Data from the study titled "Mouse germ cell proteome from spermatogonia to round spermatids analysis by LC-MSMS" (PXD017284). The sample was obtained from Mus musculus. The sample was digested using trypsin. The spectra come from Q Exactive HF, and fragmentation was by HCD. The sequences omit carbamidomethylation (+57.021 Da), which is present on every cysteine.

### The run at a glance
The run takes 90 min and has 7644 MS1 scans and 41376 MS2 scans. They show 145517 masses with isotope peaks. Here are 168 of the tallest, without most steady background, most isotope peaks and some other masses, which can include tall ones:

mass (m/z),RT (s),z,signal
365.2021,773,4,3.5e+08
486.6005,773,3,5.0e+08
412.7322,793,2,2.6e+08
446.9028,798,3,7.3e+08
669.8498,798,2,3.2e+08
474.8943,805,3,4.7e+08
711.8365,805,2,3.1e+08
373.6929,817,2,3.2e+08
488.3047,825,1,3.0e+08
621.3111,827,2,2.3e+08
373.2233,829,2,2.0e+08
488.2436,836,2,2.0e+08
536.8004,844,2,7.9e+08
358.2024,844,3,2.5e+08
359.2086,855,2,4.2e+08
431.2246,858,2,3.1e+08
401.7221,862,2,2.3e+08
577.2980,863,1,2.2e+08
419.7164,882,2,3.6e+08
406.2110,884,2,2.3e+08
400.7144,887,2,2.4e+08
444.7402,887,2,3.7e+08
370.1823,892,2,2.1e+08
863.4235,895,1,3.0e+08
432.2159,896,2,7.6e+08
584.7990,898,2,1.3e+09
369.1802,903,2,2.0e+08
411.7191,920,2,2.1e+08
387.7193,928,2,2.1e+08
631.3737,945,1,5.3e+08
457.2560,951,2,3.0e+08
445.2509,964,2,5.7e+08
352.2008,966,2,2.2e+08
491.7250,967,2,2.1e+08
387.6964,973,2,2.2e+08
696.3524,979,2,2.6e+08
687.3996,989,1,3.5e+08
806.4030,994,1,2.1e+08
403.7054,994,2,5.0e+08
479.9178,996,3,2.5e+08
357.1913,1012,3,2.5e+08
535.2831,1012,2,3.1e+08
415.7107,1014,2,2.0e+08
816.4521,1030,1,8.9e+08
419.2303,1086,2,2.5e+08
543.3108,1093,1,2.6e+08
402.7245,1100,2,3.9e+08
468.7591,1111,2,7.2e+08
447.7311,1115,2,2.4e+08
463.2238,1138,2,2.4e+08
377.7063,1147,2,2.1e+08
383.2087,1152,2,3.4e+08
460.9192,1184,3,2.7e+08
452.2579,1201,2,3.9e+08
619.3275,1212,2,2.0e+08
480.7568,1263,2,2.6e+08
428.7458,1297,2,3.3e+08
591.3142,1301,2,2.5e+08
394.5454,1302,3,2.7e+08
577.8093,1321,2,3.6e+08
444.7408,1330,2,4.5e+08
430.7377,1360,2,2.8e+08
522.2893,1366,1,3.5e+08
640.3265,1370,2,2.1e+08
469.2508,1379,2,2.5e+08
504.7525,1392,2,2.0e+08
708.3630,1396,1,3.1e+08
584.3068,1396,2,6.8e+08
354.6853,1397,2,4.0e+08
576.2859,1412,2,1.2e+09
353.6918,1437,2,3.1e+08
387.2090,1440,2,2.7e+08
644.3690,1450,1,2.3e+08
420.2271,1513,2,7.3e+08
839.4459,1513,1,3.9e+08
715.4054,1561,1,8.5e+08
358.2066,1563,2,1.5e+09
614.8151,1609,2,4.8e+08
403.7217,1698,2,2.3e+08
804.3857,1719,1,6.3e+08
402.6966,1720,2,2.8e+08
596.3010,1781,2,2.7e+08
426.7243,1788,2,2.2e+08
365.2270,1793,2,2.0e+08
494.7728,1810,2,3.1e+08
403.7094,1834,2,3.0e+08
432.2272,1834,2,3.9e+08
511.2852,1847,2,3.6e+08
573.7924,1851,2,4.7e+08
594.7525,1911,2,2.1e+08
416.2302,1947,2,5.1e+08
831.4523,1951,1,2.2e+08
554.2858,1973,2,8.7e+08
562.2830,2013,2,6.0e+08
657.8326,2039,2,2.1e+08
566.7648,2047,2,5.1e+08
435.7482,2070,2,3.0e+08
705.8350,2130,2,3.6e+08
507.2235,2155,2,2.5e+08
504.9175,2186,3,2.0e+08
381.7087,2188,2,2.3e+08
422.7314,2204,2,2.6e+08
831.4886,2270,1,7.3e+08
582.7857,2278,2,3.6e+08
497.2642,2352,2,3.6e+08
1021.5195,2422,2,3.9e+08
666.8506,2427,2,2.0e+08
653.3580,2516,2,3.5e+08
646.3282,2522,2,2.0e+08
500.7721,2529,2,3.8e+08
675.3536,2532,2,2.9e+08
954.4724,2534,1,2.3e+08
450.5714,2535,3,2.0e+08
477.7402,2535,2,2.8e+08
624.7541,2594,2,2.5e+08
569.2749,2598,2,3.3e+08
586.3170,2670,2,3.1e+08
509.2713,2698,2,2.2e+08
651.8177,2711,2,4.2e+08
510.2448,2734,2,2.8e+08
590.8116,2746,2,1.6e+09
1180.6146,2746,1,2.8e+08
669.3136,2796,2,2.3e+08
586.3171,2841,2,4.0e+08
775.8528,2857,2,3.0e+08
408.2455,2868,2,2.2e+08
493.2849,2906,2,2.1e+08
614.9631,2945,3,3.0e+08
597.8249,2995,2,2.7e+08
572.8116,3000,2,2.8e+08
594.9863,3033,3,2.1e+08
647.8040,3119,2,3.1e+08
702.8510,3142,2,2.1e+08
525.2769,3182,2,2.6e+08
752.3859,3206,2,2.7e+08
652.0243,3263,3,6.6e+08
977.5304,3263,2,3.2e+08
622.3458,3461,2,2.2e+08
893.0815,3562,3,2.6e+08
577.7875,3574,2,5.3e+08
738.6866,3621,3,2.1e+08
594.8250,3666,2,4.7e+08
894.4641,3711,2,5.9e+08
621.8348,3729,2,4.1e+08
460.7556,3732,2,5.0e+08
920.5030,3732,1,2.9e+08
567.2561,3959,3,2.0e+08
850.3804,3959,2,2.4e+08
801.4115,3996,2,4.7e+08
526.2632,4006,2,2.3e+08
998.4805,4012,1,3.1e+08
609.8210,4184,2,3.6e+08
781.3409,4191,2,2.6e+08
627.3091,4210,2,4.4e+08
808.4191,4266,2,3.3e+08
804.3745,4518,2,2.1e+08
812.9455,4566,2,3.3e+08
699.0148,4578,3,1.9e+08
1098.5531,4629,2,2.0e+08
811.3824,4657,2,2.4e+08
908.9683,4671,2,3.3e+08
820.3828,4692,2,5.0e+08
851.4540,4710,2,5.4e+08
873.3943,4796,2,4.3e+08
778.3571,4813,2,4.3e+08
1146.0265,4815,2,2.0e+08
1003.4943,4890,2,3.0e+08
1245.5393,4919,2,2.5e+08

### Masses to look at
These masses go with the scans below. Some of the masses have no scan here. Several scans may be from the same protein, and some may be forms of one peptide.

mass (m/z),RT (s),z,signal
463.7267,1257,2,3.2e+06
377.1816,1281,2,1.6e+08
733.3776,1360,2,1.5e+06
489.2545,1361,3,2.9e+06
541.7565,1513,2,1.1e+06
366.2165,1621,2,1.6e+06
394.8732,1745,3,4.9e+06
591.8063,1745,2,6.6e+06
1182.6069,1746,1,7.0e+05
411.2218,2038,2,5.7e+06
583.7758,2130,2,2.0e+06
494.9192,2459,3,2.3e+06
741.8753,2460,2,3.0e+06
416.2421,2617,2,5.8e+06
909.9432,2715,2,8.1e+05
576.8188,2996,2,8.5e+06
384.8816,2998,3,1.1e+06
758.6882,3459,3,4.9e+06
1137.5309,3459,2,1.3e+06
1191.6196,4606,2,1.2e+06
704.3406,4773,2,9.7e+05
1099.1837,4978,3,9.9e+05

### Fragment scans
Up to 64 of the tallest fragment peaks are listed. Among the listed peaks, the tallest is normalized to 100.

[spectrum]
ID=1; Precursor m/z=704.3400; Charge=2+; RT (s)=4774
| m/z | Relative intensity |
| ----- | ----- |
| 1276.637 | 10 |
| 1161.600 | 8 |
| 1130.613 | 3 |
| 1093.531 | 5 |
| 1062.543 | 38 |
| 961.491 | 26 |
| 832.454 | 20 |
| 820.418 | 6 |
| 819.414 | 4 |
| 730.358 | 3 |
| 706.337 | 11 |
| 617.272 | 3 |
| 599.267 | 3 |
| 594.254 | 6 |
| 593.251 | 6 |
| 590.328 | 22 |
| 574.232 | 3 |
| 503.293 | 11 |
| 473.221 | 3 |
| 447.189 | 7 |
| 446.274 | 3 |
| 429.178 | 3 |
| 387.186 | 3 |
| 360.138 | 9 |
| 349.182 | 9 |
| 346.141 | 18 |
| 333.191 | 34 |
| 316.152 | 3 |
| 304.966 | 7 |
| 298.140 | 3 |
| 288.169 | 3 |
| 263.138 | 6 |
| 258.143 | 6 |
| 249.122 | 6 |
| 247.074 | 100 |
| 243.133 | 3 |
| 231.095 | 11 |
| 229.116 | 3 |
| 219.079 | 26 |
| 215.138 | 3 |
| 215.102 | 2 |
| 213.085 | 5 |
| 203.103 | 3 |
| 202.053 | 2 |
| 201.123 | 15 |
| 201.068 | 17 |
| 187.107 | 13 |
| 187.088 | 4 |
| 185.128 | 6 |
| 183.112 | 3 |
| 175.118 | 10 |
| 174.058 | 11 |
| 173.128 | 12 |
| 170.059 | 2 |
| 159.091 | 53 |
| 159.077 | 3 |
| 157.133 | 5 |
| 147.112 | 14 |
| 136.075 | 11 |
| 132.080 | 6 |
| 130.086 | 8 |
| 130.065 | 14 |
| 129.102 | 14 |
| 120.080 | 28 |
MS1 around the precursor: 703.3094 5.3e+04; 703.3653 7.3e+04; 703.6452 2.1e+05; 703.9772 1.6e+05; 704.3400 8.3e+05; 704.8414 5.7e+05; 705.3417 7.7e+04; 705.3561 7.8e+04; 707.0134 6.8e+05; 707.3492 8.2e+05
Explained peaks:
| m/z | ion |
|---|---|
| 147.112 | y1 +K |
| 333.191 | y2 +W |
| 446.274 | y3 +L |
| 503.293 | y4 +G |
| 590.328 | y5 +S |
| 832.454 | y7 +EI |
| 961.491 | y8 +E |
| 1062.543 | y9 +T |
| 1161.600 | y10 +V |
| 1276.637 | y11 +D |
| 247.074 | b2 +MD |
| 346.141 | b3 +V |
| 447.189 | b4 +T |
| 129.102 | y1-18 |
| 130.086 | y1-17 |
| 429.178 | b4-18 |
| 219.079 | a2 |
| 173.128 | internal VT-28 |
| 183.112 | internal VT-18 |
| 187.107 | internal DV-28 |
| 201.123 | internal VT |
| 203.103 | internal TE-28 |
| 213.085 | internal TE-18 |
| 215.102 | internal DV |
| 215.138 | internal EI-28 |
| 231.095 | internal TE |
| 243.133 | internal EI |
| 258.143 | internal ISG |
| 360.138 | internal TEE |
| 387.186 | internal EISG |
| 473.221 | internal TEEI |
| 159.091 | imm W |
Best candidate: MDVTEEISGLWK (99%)

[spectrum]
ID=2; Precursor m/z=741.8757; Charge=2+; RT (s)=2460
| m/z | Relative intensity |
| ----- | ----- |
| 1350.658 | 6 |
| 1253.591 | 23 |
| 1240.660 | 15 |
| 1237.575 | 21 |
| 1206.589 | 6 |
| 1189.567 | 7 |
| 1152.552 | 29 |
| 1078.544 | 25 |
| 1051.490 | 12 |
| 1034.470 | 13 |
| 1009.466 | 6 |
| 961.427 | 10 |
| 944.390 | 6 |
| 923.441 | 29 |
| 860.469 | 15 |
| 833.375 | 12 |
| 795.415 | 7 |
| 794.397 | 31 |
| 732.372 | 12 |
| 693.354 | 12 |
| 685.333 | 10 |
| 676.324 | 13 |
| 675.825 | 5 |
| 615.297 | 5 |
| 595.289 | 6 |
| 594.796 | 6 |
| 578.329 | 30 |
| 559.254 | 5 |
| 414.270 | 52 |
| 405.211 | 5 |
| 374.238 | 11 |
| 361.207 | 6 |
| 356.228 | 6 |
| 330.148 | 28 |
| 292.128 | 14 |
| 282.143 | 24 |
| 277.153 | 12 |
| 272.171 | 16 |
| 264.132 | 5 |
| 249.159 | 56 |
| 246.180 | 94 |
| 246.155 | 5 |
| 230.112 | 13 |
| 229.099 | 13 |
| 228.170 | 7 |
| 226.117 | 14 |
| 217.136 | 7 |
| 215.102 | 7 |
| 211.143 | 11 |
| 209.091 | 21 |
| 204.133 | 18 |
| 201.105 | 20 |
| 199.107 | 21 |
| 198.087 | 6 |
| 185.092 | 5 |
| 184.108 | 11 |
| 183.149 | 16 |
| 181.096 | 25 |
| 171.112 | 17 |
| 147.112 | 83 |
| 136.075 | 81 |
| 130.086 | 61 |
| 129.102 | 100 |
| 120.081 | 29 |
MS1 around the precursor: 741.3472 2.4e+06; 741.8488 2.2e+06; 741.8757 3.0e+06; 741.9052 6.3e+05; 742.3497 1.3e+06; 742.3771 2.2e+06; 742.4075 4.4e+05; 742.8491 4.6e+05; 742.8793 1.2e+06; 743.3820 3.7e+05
Explained peaks:
| m/z | ion |
|---|---|
| 147.112 | y1 +K |
| 246.180 | y2 +V |
| 361.207 | y3 +D |
| 732.372 | y6 +EEL |
| 860.469 | y7 +K |
| 1078.544 | y9 +SM |
| 1206.589 | y10 +Q |
| 685.333 | y11^2 +Y |
| 277.153 | b2 +LY |
| 405.211 | b3 +Q |
| 1009.466 | b8 |
| 1237.575 | b10 +LD |
| 129.102 | y1-18 |
| 130.086 | y1-17 |
| 228.170 | y2-18 |
| 1189.567 | y10-17 |
| 594.796 | y10-18^2 |
| 595.289 | y10-17^2 |
| 676.324 | y11-18^2 |
| 249.159 | a2 |
| 215.102 | internal DV |
| 264.132 | internal YQ-28 |
| 292.128 | internal YQ |
| 136.075 | imm Y |
Best candidate: LYQSMKEELDVK (99%)

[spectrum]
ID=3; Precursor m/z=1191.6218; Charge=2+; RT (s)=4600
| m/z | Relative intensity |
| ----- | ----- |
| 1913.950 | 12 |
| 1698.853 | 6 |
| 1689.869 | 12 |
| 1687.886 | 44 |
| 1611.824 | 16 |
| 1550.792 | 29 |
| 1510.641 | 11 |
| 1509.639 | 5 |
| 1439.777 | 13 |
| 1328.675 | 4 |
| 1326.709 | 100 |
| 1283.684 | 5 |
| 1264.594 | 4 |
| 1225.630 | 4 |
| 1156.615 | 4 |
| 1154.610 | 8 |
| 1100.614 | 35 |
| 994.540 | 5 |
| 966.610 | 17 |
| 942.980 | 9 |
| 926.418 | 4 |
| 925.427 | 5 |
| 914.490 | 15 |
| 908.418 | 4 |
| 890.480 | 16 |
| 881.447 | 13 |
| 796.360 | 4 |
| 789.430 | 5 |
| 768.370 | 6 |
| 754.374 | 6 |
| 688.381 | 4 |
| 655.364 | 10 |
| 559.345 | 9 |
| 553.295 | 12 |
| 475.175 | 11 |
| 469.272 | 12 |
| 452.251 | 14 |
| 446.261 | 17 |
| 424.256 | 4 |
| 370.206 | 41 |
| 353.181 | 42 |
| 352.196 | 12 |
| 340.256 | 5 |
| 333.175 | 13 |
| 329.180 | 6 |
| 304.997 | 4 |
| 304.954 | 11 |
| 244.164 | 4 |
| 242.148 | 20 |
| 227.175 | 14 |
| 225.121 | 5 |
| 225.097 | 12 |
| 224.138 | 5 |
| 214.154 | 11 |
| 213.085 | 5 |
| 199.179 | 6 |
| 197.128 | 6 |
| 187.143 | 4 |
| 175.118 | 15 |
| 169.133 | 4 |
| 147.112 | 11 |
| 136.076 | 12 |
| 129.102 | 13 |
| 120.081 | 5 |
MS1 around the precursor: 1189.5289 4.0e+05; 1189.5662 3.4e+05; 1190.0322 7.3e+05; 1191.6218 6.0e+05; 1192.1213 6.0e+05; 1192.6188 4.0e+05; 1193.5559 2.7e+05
Explained peaks:
| m/z | ion |
|---|---|
| 147.112 | y1 +K |
| 333.175 | y3 +GE |
| 446.261 | y4 +L |
| 559.345 | y5 +I |
| 688.381 | y6 +E |
| 789.430 | y7 +T |
| 890.480 | y8 +T |
| 1100.614 | y10 +PI |
| 1326.709 | y12 +PE |
| 1439.777 | y13 +I |
| 1611.824 | y15 +GD |
| 1698.853 | y16 +S |
| 1913.950 | y18 +TN |
| 242.148 | b2 +QL |
| 370.206 | b3 +Q |
| 469.272 | b4 +V |
| 129.102 | y1-18 |
| 224.138 | b2-18 |
| 225.121 | b2-17 |
| 352.196 | b3-18 |
| 353.181 | b3-17 |
| 452.251 | b4-17 |
| 553.295 | b5-17 |
| 754.374 | b7-17 |
| 925.427 | b9-18 |
| 926.418 | b9-17 |
| 1264.594 | b12-18 |
| 214.154 | a2 |
| 199.179 | internal IL-28 |
| 227.175 | internal IL |
| 329.180 | internal QVT |
| 655.364 | internal PITTEI |
Best candidate: QLQVTNSGDIPEPITTEILGEK (99%)

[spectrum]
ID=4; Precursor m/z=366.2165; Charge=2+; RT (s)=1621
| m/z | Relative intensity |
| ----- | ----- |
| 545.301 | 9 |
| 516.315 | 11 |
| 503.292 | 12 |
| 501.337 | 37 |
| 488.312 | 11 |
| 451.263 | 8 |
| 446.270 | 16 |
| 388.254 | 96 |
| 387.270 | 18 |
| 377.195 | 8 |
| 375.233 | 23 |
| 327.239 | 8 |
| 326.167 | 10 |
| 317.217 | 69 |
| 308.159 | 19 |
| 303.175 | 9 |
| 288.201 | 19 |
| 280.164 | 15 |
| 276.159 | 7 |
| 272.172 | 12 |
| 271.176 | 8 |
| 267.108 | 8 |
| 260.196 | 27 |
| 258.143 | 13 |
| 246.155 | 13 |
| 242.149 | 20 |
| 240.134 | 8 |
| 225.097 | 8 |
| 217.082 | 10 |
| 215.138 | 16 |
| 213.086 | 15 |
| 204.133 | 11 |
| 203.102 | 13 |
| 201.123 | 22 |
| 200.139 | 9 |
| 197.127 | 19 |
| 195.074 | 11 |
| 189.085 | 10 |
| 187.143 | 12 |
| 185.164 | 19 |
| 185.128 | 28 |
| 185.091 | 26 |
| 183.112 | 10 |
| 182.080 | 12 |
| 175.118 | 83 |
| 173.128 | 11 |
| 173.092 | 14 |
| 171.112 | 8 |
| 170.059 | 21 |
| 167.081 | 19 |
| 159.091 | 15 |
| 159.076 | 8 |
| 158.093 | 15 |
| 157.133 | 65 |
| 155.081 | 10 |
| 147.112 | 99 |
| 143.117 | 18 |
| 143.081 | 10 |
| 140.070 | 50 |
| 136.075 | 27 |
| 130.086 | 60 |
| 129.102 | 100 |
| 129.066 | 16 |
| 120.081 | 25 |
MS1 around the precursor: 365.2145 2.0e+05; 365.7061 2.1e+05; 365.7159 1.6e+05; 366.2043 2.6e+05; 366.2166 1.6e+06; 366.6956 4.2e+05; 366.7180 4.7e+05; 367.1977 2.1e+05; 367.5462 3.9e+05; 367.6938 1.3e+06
Explained peaks:
| m/z | ion |
|---|---|
| 147.112 | y1 +K |
| 260.196 | y2 +L |
| 317.217 | y3 +G |
| 388.254 | y4 +A |
| 501.337 | y5 +L |
| 129.102 | y1-18 |
| 130.086 | y1-17 |
| 213.086 | b2-18 |
| 326.167 | b3-18 |
| 203.102 | a2 |
| 242.149 | internal LAG |
Best candidate: ETLAGLK (99%)

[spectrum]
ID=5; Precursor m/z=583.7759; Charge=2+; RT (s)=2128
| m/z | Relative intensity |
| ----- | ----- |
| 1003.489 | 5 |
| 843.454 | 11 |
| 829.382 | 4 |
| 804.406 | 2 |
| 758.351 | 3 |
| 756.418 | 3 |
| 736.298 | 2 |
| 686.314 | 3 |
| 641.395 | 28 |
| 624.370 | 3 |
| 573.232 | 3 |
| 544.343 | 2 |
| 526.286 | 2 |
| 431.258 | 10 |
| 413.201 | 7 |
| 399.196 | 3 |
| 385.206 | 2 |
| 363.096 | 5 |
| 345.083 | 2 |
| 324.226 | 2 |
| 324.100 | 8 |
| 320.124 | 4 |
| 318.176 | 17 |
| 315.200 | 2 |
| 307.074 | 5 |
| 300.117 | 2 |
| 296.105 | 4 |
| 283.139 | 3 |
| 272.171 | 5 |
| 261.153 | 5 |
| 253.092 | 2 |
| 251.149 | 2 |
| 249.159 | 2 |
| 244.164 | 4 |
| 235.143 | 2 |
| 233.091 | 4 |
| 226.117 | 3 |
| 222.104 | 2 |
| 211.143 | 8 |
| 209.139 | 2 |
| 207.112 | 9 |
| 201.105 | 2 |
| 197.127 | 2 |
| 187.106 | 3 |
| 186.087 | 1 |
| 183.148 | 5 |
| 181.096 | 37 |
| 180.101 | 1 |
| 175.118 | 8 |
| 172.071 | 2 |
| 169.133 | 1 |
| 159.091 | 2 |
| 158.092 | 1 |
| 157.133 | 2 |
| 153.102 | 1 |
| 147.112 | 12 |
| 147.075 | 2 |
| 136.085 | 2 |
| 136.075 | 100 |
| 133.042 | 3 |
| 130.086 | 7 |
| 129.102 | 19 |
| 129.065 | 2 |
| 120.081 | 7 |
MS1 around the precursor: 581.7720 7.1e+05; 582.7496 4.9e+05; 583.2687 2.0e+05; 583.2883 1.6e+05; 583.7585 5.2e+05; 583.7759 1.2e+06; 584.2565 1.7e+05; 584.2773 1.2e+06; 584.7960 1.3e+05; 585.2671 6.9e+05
Explained peaks:
| m/z | ion |
|---|---|
| 147.112 | y1 +K |
| 261.153 | y2 +N |
| 318.176 | y3 +G |
| 431.258 | y4 +I |
| 544.343 | y5 +L |
| 641.395 | y6 +P |
| 756.418 | y7 +D |
| 843.454 | y8 +S |
| 1003.489 | y9 +C |
| 324.100 | b2 +YC |
| 736.298 | b6 |
| 129.102 | y1-18 |
| 130.086 | y1-17 |
| 624.370 | y6-17 |
| 296.105 | a2 |
| 172.071 | internal GN |
| 183.148 | internal PL-28 |
| 211.143 | internal PL |
| 300.117 | internal SDP |
| 324.226 | internal PLI |
| 345.083 | internal CSD-18 |
| 363.096 | internal CSD |
| 413.201 | internal SDPL |
| 133.042 | imm C(cam) |
| 136.075 | imm Y |
Best candidate: YCSDPLIGNK (99%)

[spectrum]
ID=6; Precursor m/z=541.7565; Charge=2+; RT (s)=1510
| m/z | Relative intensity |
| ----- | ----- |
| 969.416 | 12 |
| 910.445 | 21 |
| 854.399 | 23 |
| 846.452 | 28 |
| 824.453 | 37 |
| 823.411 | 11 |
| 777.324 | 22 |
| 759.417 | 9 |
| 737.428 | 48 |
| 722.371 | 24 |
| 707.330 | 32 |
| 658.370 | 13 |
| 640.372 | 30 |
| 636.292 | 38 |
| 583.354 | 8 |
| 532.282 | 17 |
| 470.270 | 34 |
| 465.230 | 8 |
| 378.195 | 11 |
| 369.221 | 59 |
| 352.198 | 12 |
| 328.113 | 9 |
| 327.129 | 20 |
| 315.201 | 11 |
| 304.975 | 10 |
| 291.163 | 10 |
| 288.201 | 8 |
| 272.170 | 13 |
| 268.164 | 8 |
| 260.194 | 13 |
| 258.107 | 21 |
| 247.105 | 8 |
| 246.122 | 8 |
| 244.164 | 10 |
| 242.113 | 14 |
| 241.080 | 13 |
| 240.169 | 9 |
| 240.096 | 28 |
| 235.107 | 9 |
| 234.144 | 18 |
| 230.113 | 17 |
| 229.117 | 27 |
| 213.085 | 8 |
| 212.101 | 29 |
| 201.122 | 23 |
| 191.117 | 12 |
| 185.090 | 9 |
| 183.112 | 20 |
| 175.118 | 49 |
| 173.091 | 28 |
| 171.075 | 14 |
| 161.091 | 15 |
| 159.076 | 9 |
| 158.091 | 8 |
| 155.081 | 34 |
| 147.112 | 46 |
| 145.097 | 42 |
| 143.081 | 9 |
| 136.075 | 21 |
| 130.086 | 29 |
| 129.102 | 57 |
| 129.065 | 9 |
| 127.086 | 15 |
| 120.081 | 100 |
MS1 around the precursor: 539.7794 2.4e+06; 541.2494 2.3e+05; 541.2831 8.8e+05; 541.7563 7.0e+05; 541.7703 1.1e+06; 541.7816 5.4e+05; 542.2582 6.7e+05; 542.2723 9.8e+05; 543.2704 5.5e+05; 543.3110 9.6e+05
Explained peaks:
| m/z | ion |
|---|---|
| 147.112 | y1 +K |
| 234.144 | y2 +S |
| 291.163 | y3 +G |
| 378.195 | y4 +S |
| 465.230 | y5 +S |
| 636.292 | y7 +GN |
| 707.330 | y8 +A |
| 854.399 | y9 +F |
| 969.416 | y10 +D |
| 229.117 | b2 +LD |
| 129.102 | y1-18 |
| 130.086 | y1-17 |
| 201.122 | a2 |
| 120.081 | imm F |
Best candidate: LDFAGNSSGSK (99%)

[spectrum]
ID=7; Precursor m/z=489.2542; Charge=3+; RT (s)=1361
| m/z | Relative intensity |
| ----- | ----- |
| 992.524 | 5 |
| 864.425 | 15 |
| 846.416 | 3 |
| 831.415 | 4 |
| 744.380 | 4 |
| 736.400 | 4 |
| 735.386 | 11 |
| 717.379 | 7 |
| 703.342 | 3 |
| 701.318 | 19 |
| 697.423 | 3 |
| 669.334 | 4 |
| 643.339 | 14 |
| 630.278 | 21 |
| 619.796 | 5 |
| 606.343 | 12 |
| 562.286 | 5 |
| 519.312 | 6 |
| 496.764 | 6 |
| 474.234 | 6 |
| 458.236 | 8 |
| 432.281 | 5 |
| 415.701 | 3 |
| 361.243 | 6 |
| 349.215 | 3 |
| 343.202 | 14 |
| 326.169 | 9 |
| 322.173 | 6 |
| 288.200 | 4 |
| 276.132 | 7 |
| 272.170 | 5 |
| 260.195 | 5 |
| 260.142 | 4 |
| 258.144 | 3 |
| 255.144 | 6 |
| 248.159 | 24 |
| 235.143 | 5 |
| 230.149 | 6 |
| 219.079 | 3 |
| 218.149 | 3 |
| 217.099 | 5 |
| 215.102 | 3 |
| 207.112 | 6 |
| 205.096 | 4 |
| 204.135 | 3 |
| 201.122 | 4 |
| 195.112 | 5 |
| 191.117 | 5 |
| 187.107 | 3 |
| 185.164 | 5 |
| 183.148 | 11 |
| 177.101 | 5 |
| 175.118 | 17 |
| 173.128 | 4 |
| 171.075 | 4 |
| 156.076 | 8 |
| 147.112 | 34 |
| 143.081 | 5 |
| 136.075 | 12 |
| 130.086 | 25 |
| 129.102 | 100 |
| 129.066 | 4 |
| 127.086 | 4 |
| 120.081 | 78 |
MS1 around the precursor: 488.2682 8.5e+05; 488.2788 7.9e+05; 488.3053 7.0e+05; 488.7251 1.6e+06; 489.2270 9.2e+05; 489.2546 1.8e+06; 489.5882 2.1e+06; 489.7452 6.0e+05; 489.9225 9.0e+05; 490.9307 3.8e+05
Explained peaks:
| m/z | ion |
|---|---|
| 147.112 | y1 +K |
| 248.159 | y2 +T |
| 361.243 | y3 +L |
| 432.281 | y4 +A |
| 519.312 | y5 +S |
| 606.343 | y6 +S |
| 735.386 | y7 +E |
| 864.425 | y8 +E |
| 992.524 | y9 +K |
| 496.764 | y9^2 |
| 562.286 | y10^2 +M |
| 619.796 | y11^2 +D |
| 669.334 | y12^2 +V |
| 474.234 | b4 |
| 129.102 | y1-18 |
| 130.086 | y1-17 |
| 230.149 | y2-18 |
| 717.379 | y7-18 |
| 846.416 | y8-18 |
| 326.169 | b3-17 |
Best candidate: KVDMKEESSALTK (99%)

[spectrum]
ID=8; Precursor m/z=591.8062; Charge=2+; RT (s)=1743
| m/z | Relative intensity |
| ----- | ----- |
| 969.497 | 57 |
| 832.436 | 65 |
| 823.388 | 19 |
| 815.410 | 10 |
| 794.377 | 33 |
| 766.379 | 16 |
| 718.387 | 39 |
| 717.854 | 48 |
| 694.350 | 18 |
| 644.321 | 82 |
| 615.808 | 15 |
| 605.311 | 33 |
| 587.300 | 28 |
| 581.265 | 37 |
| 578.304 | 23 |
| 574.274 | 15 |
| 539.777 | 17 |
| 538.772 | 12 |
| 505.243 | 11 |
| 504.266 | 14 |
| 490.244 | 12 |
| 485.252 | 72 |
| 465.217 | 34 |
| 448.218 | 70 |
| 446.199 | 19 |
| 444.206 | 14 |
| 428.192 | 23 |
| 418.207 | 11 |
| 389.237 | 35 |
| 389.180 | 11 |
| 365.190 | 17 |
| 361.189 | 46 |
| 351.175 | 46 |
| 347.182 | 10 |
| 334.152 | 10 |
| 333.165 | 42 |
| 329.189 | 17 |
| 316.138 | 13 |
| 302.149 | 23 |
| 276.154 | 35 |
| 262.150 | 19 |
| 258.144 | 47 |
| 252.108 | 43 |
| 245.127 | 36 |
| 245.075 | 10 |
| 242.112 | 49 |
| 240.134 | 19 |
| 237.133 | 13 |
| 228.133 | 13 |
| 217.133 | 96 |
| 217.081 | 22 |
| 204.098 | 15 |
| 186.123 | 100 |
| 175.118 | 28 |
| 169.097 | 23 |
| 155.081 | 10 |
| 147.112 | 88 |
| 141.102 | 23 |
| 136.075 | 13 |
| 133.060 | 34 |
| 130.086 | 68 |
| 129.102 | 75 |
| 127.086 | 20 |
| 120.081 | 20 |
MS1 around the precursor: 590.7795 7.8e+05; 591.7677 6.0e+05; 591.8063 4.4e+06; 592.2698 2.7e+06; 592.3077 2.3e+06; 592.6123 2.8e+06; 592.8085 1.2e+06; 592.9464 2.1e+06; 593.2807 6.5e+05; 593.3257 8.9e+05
Explained peaks:
| m/z | ion |
|---|---|
| 147.112 | y1 +K |
| 276.154 | y2 +E |
| 389.237 | y3 +L |
| 504.266 | y4 +D |
| 605.311 | y5 +T |
| 718.387 | y6 +I |
| 832.436 | y7 +N |
| 969.497 | y8 +H |
| 485.252 | y8^2 |
| 351.175 | b3 +NVH |
| 465.217 | b4 +N |
| 578.304 | b5 +I |
| 794.377 | b7 +TD |
| 129.102 | y1-18 |
| 130.086 | y1-17 |
| 258.144 | y2-18 |
| 587.300 | y5-18 |
| 815.410 | y7-17 |
| 333.165 | b3-18 |
| 334.152 | b3-17 |
| 389.180 | b7-17^2 |
| 186.123 | a2 |
| 766.379 | a7 |
| 217.081 | internal TD |
| 228.133 | internal NI |
| 237.133 | internal VH |
| 252.108 | internal HN |
| 365.190 | internal HNI |
| 444.206 | internal NITD |
Best candidate: NVHNITDLEK (99%)

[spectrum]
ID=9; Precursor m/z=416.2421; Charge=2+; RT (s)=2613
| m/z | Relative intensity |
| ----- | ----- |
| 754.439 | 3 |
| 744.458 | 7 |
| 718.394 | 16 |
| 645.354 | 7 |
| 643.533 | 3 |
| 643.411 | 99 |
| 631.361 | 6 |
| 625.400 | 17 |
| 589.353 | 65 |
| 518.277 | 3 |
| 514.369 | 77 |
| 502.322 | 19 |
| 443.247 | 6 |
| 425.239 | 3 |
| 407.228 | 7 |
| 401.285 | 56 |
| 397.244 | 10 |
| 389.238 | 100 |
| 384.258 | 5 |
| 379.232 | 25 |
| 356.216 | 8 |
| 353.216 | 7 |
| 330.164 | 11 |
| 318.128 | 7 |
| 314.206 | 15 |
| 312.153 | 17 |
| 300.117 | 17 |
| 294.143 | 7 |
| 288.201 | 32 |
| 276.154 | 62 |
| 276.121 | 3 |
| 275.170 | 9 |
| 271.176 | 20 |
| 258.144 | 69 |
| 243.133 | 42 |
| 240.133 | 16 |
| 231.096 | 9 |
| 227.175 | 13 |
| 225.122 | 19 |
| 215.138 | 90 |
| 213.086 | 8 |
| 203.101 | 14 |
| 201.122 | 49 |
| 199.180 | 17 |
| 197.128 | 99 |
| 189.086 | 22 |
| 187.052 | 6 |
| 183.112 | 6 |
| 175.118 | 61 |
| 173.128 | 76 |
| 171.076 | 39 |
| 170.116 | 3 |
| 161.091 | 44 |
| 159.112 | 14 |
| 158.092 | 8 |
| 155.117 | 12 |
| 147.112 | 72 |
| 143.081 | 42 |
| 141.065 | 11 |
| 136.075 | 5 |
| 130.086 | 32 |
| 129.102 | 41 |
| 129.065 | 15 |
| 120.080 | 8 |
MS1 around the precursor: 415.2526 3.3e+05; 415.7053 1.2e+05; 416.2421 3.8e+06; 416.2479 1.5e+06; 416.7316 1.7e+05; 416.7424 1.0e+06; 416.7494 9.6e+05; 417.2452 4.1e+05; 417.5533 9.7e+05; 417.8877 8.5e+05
Explained peaks:
| m/z | ion |
|---|---|
| 147.112 | y1 +K |
| 276.154 | y2 +E |
| 389.238 | y3 +L |
| 502.322 | y4 +L |
| 589.353 | y5 +S |
| 718.394 | y6 +E |
| 243.133 | b2 +LE |
| 330.164 | b3 +S |
| 443.247 | b4 +L |
| 129.102 | y1-18 |
| 130.086 | y1-17 |
| 258.144 | y2-18 |
| 225.122 | b2-18 |
| 312.153 | b3-18 |
| 425.239 | b4-18 |
| 215.138 | a2 |
| 314.206 | internal SLL |
| 356.216 | internal LLE |
Best candidate: LESLLEK (70%); alternatively ELSILEK (20%)
More than one peptide fits the precursor and some of the fragments.

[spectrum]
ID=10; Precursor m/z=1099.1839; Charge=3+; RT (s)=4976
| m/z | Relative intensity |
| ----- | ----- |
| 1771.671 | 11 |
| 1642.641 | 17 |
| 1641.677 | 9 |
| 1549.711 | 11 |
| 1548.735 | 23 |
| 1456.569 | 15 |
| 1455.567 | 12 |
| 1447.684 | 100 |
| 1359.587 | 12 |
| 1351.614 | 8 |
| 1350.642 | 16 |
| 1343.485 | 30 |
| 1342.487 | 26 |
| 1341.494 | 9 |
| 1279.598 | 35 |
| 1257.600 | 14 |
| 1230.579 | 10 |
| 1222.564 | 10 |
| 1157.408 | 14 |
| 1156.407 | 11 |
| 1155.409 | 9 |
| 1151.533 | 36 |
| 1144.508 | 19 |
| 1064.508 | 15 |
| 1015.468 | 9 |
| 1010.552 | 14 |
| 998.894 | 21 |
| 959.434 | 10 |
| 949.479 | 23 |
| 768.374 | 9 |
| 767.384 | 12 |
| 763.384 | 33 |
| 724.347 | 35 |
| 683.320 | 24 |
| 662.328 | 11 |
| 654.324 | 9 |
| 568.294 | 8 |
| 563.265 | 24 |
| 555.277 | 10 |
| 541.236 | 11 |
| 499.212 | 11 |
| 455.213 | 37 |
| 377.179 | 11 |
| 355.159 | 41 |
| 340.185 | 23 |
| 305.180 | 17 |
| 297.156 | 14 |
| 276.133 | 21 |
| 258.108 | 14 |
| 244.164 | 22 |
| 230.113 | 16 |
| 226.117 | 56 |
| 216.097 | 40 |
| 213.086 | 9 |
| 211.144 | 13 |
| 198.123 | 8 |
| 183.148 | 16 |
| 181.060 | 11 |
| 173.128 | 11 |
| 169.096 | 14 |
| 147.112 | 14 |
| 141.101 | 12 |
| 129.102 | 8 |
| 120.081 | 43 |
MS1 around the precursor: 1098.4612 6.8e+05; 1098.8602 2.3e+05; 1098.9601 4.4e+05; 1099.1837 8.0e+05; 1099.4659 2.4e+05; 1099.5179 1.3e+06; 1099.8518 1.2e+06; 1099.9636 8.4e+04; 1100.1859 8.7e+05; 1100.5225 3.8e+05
Explained peaks:
| m/z | ion |
|---|---|
| 147.112 | y1 +K |
| 305.180 | y3 +SA |
| 563.265 | y5 +EE |
| 662.328 | y6 +V |
| 763.384 | y7 +T |
| 949.479 | y9 +SV |
| 1064.508 | y10 +D |
| 1151.533 | y11 +S |
| 1222.564 | y12 +A |
| 1279.598 | y13 +G |
| 1350.642 | y14 +A |
| 1447.684 | y15 +P |
| 724.347 | y15^2 |
| 1548.735 | y16 +T |
| 216.097 | b2 +SQ |
| 555.277 | b5 +PLE |
| 1359.587 | b12 |
| 129.102 | y1-18 |
| 141.101 | internal PA-28 |
| 169.096 | internal PA |
| 183.148 | internal PL-28 |
| 198.123 | internal QP-28 |
| 211.144 | internal PL |
| 226.117 | internal QP |
| 230.113 | internal QT |
| 258.108 | internal QE |
| 276.133 | internal FQ |
| 297.156 | internal PAGA |
| 340.185 | internal PLE |
| 377.179 | internal FQT |
| 455.213 | internal PLED |
| 499.212 | internal PAGASD |
| 568.294 | internal PLEDL |
| 683.320 | internal PLEDLD |
| 120.081 | imm F |
Best candidate: SQPLEDLDGFQELFQTPAGASDSVTVEESAK (99%)

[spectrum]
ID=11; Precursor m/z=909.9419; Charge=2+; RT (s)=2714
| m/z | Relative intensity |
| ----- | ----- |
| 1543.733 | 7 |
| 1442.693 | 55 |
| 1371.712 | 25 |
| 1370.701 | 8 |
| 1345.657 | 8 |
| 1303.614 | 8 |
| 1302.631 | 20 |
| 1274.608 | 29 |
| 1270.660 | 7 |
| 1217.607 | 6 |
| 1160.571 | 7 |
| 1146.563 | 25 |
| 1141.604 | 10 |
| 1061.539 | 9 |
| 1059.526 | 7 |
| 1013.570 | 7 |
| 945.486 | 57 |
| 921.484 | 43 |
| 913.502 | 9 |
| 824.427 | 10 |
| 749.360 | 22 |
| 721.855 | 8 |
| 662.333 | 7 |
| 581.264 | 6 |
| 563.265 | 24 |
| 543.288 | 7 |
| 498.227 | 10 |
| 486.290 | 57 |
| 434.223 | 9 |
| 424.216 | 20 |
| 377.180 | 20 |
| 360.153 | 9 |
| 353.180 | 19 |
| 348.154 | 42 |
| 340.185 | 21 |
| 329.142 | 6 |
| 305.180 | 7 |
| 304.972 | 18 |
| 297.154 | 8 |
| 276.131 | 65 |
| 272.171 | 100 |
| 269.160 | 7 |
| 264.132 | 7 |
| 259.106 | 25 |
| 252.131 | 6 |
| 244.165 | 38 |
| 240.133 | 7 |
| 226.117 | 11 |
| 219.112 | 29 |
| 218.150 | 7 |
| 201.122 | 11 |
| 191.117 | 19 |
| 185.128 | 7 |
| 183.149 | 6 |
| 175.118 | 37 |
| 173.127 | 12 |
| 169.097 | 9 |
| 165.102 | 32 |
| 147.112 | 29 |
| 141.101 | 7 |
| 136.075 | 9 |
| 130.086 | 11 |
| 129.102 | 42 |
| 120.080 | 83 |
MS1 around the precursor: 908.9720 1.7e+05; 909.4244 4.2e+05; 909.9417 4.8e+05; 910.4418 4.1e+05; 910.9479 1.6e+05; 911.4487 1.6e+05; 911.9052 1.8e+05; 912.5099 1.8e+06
Explained peaks:
| m/z | ion |
|---|---|
| 147.112 | y1 +K |
| 218.150 | y2 +A |
| 305.180 | y3 +S |
| 434.223 | y4 +E |
| 563.265 | y5 +E |
| 662.333 | y6 +V |
| 749.360 | y7 +S |
| 945.486 | y9 +PV |
| 1059.526 | y10 +N |
| 1146.563 | y11 +S |
| 1217.607 | y12 +A |
| 1274.608 | y13 +G |
| 1345.657 | y14 +A |
| 1442.693 | y15 +P |
| 721.855 | y15^2 |
| 1543.733 | y16 +T |
| 276.131 | b2 +FQ |
| 377.180 | b3 +T |
| 129.102 | y1-18 |
| 130.086 | y1-17 |
| 201.122 | y2-17 |
| 259.106 | b2-17 |
| 360.153 | b3-17 |
| 141.101 | internal PA-28 |
| 169.097 | internal PA |
| 226.117 | internal PAG |
| 297.154 | internal PAGA |
| 498.227 | internal PAGASN |
| 120.080 | imm F |
Best candidate: FQTPAGASNPVSVEESAK (99%)

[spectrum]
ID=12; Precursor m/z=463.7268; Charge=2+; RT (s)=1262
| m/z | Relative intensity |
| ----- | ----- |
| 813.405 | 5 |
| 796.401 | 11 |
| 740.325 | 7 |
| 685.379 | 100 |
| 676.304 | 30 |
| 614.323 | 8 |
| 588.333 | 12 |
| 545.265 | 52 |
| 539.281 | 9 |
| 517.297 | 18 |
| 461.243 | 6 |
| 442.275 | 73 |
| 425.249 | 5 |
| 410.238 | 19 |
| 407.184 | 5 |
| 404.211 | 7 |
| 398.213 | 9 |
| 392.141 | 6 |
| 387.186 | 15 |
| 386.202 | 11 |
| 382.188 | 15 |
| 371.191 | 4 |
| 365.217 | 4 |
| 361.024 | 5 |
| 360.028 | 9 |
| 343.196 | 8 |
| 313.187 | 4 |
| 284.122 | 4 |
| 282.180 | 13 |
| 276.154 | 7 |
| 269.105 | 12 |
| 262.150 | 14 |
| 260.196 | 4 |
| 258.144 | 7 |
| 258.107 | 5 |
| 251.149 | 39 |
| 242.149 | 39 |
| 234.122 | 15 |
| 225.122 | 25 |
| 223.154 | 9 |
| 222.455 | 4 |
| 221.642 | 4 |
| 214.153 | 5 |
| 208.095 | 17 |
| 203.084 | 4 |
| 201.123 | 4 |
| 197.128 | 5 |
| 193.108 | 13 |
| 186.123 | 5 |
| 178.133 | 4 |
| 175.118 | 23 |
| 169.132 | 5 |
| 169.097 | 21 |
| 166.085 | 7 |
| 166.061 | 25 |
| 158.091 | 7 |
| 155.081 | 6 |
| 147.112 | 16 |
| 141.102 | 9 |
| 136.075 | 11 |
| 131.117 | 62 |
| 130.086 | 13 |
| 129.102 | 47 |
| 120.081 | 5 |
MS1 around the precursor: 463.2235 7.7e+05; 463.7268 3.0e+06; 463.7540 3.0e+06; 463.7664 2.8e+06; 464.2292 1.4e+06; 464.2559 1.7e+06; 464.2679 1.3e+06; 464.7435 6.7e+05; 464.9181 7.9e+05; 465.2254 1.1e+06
Explained peaks:
| m/z | ion |
|---|---|
| 175.118 | y1 +R |
| 262.150 | y2 +S |
| 545.265 | y5 +PGE |
| 676.304 | y6 +M |
| 407.184 | y7^2 +H |
| 251.149 | b2 +IH |
| 382.188 | b3 +M |
| 158.091 | y1-17 |
| 223.154 | a2 |
Best candidate: IHMPGESR (99%)

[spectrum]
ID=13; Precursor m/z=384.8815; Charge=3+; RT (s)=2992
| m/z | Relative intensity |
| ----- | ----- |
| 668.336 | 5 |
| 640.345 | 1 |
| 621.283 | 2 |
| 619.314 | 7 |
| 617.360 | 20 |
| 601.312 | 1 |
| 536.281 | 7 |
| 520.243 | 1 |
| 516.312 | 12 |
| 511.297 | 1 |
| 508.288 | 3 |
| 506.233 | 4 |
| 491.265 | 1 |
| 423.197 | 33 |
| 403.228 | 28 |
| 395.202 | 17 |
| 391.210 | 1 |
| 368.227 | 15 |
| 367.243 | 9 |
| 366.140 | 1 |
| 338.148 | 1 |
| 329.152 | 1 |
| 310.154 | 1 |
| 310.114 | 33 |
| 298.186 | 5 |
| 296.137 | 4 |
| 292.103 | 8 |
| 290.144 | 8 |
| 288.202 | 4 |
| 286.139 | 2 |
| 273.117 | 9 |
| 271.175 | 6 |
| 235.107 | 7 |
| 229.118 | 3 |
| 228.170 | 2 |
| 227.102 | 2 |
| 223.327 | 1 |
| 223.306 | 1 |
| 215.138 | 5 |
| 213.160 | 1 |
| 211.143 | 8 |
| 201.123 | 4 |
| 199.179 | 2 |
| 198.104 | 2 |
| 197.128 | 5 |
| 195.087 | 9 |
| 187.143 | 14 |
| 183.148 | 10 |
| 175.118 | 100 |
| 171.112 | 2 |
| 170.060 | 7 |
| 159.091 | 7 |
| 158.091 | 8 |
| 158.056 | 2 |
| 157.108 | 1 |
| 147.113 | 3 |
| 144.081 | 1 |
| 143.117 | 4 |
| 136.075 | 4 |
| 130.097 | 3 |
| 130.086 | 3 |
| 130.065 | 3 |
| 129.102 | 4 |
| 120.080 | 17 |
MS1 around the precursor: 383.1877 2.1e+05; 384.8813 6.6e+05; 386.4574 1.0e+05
Explained peaks:
| m/z | ion |
|---|---|
| 175.118 | y1 +R |
| 290.144 | y2 +D |
| 403.228 | y3 +I |
| 516.312 | y4 +I |
| 617.360 | y5 +T |
| 508.288 | y9^2 |
| 195.087 | b2 +HG |
| 310.114 | b3 +D |
| 423.197 | b4 +I |
| 536.281 | b5 +I |
| 157.108 | y1-18 |
| 158.091 | y1-17 |
| 273.117 | y2-17 |
| 292.103 | b3-18 |
| 619.314 | b6-18 |
| 395.202 | a4 |
| 187.143 | internal IT-28 |
| 197.128 | internal IT-18 |
| 201.123 | internal DI-28 |
| 215.138 | internal IT |
| 229.118 | internal DI |
| 286.139 | internal GDI |
Best candidate: HGDIITIIDR (99%)

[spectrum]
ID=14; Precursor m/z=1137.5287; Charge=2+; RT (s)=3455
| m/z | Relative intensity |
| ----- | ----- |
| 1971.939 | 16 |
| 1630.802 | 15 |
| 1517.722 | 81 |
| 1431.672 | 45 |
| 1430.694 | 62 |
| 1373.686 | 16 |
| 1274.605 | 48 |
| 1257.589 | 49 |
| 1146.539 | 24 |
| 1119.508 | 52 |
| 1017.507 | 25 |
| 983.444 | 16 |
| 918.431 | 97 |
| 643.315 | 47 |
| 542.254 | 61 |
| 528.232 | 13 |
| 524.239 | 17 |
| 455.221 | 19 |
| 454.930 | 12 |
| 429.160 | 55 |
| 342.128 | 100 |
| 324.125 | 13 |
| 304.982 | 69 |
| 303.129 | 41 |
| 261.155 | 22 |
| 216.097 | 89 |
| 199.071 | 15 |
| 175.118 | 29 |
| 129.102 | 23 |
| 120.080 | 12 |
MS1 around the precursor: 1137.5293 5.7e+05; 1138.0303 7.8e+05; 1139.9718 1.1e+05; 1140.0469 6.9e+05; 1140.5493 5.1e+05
Explained peaks:
| m/z | ion |
|---|---|
| 261.155 | y2 +NK |
| 643.315 | y6 |
| 918.431 | y8 +FQ |
| 1017.507 | y9 +V |
| 1146.539 | y10 +E |
| 1274.605 | y11 +Q |
| 1373.686 | y12 +V |
| 1430.694 | y13 +G |
| 1517.722 | y14 +S |
| 1630.802 | y15 +L |
| 1971.939 | y18 +PED |
| 216.097 | b2 +SQ |
| 303.129 | b3 +S |
| 129.102 | y1-18 |
| 1257.589 | y11-17 |
| 199.071 | b2-17 |
| 983.444 | b10-17 |
| 342.128 | internal PED |
| 429.160 | internal SPED |
| 120.080 | imm F |
Best candidate: SQSPEDLSGVQEVFQTSGHNK (99%)

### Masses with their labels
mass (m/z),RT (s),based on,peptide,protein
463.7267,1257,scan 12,IHMPGESR,Mki67
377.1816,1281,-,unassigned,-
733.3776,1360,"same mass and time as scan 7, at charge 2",KVDMKEESSALTK,Mki67
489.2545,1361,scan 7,KVDMKEESSALTK,Mki67
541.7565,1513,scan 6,LDFAGNSSGSK,Mki67
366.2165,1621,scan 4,ETLAGLK,Mki67
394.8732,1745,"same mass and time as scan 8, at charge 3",NVHNITDLEK,Mki67
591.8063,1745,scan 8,NVHNITDLEK,Mki67
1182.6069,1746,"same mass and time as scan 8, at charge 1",NVHNITDLEK,Mki67
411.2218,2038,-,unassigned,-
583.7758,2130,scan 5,YCSDPLIGNK,Mki67
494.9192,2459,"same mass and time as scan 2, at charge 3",LYQSMKEELDVK,Mki67
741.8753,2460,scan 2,LYQSMKEELDVK,Mki67
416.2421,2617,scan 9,LESLLEK (uncertain),-
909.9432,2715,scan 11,FQTPAGASNPVSVEESAK,Mki67
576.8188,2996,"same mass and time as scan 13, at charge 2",HGDIITIIDR,Mki67
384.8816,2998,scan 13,HGDIITIIDR,Mki67
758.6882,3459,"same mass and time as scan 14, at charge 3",SQSPEDLSGVQEVFQTSGHNK,Mki67
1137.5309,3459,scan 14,SQSPEDLSGVQEVFQTSGHNK,Mki67
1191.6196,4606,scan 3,QLQVTNSGDIPEPITTEILGEK,Mki67
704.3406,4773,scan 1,MDVTEEISGLWK,Mki67
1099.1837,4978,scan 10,SQPLEDLDGFQELFQTPAGASDSVTVEESAK,Mki67

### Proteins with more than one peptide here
- Scans 1, 2, 3, 4, 5, 6, 7, 8, 10, 11, 12, 13 and 14: 13 peptides of Proliferation marker protein Ki-67 (Mki67, E9PVX6). These scans cover residues 84-93, 231-242, 727-748, 786-795, 1022-1034, 1036-1043, 1180-1190, 1200-1230, 1610-1621, 1687-1696, 2281-2298, 2390-2410 and 2656-2662 of its 3177 residues.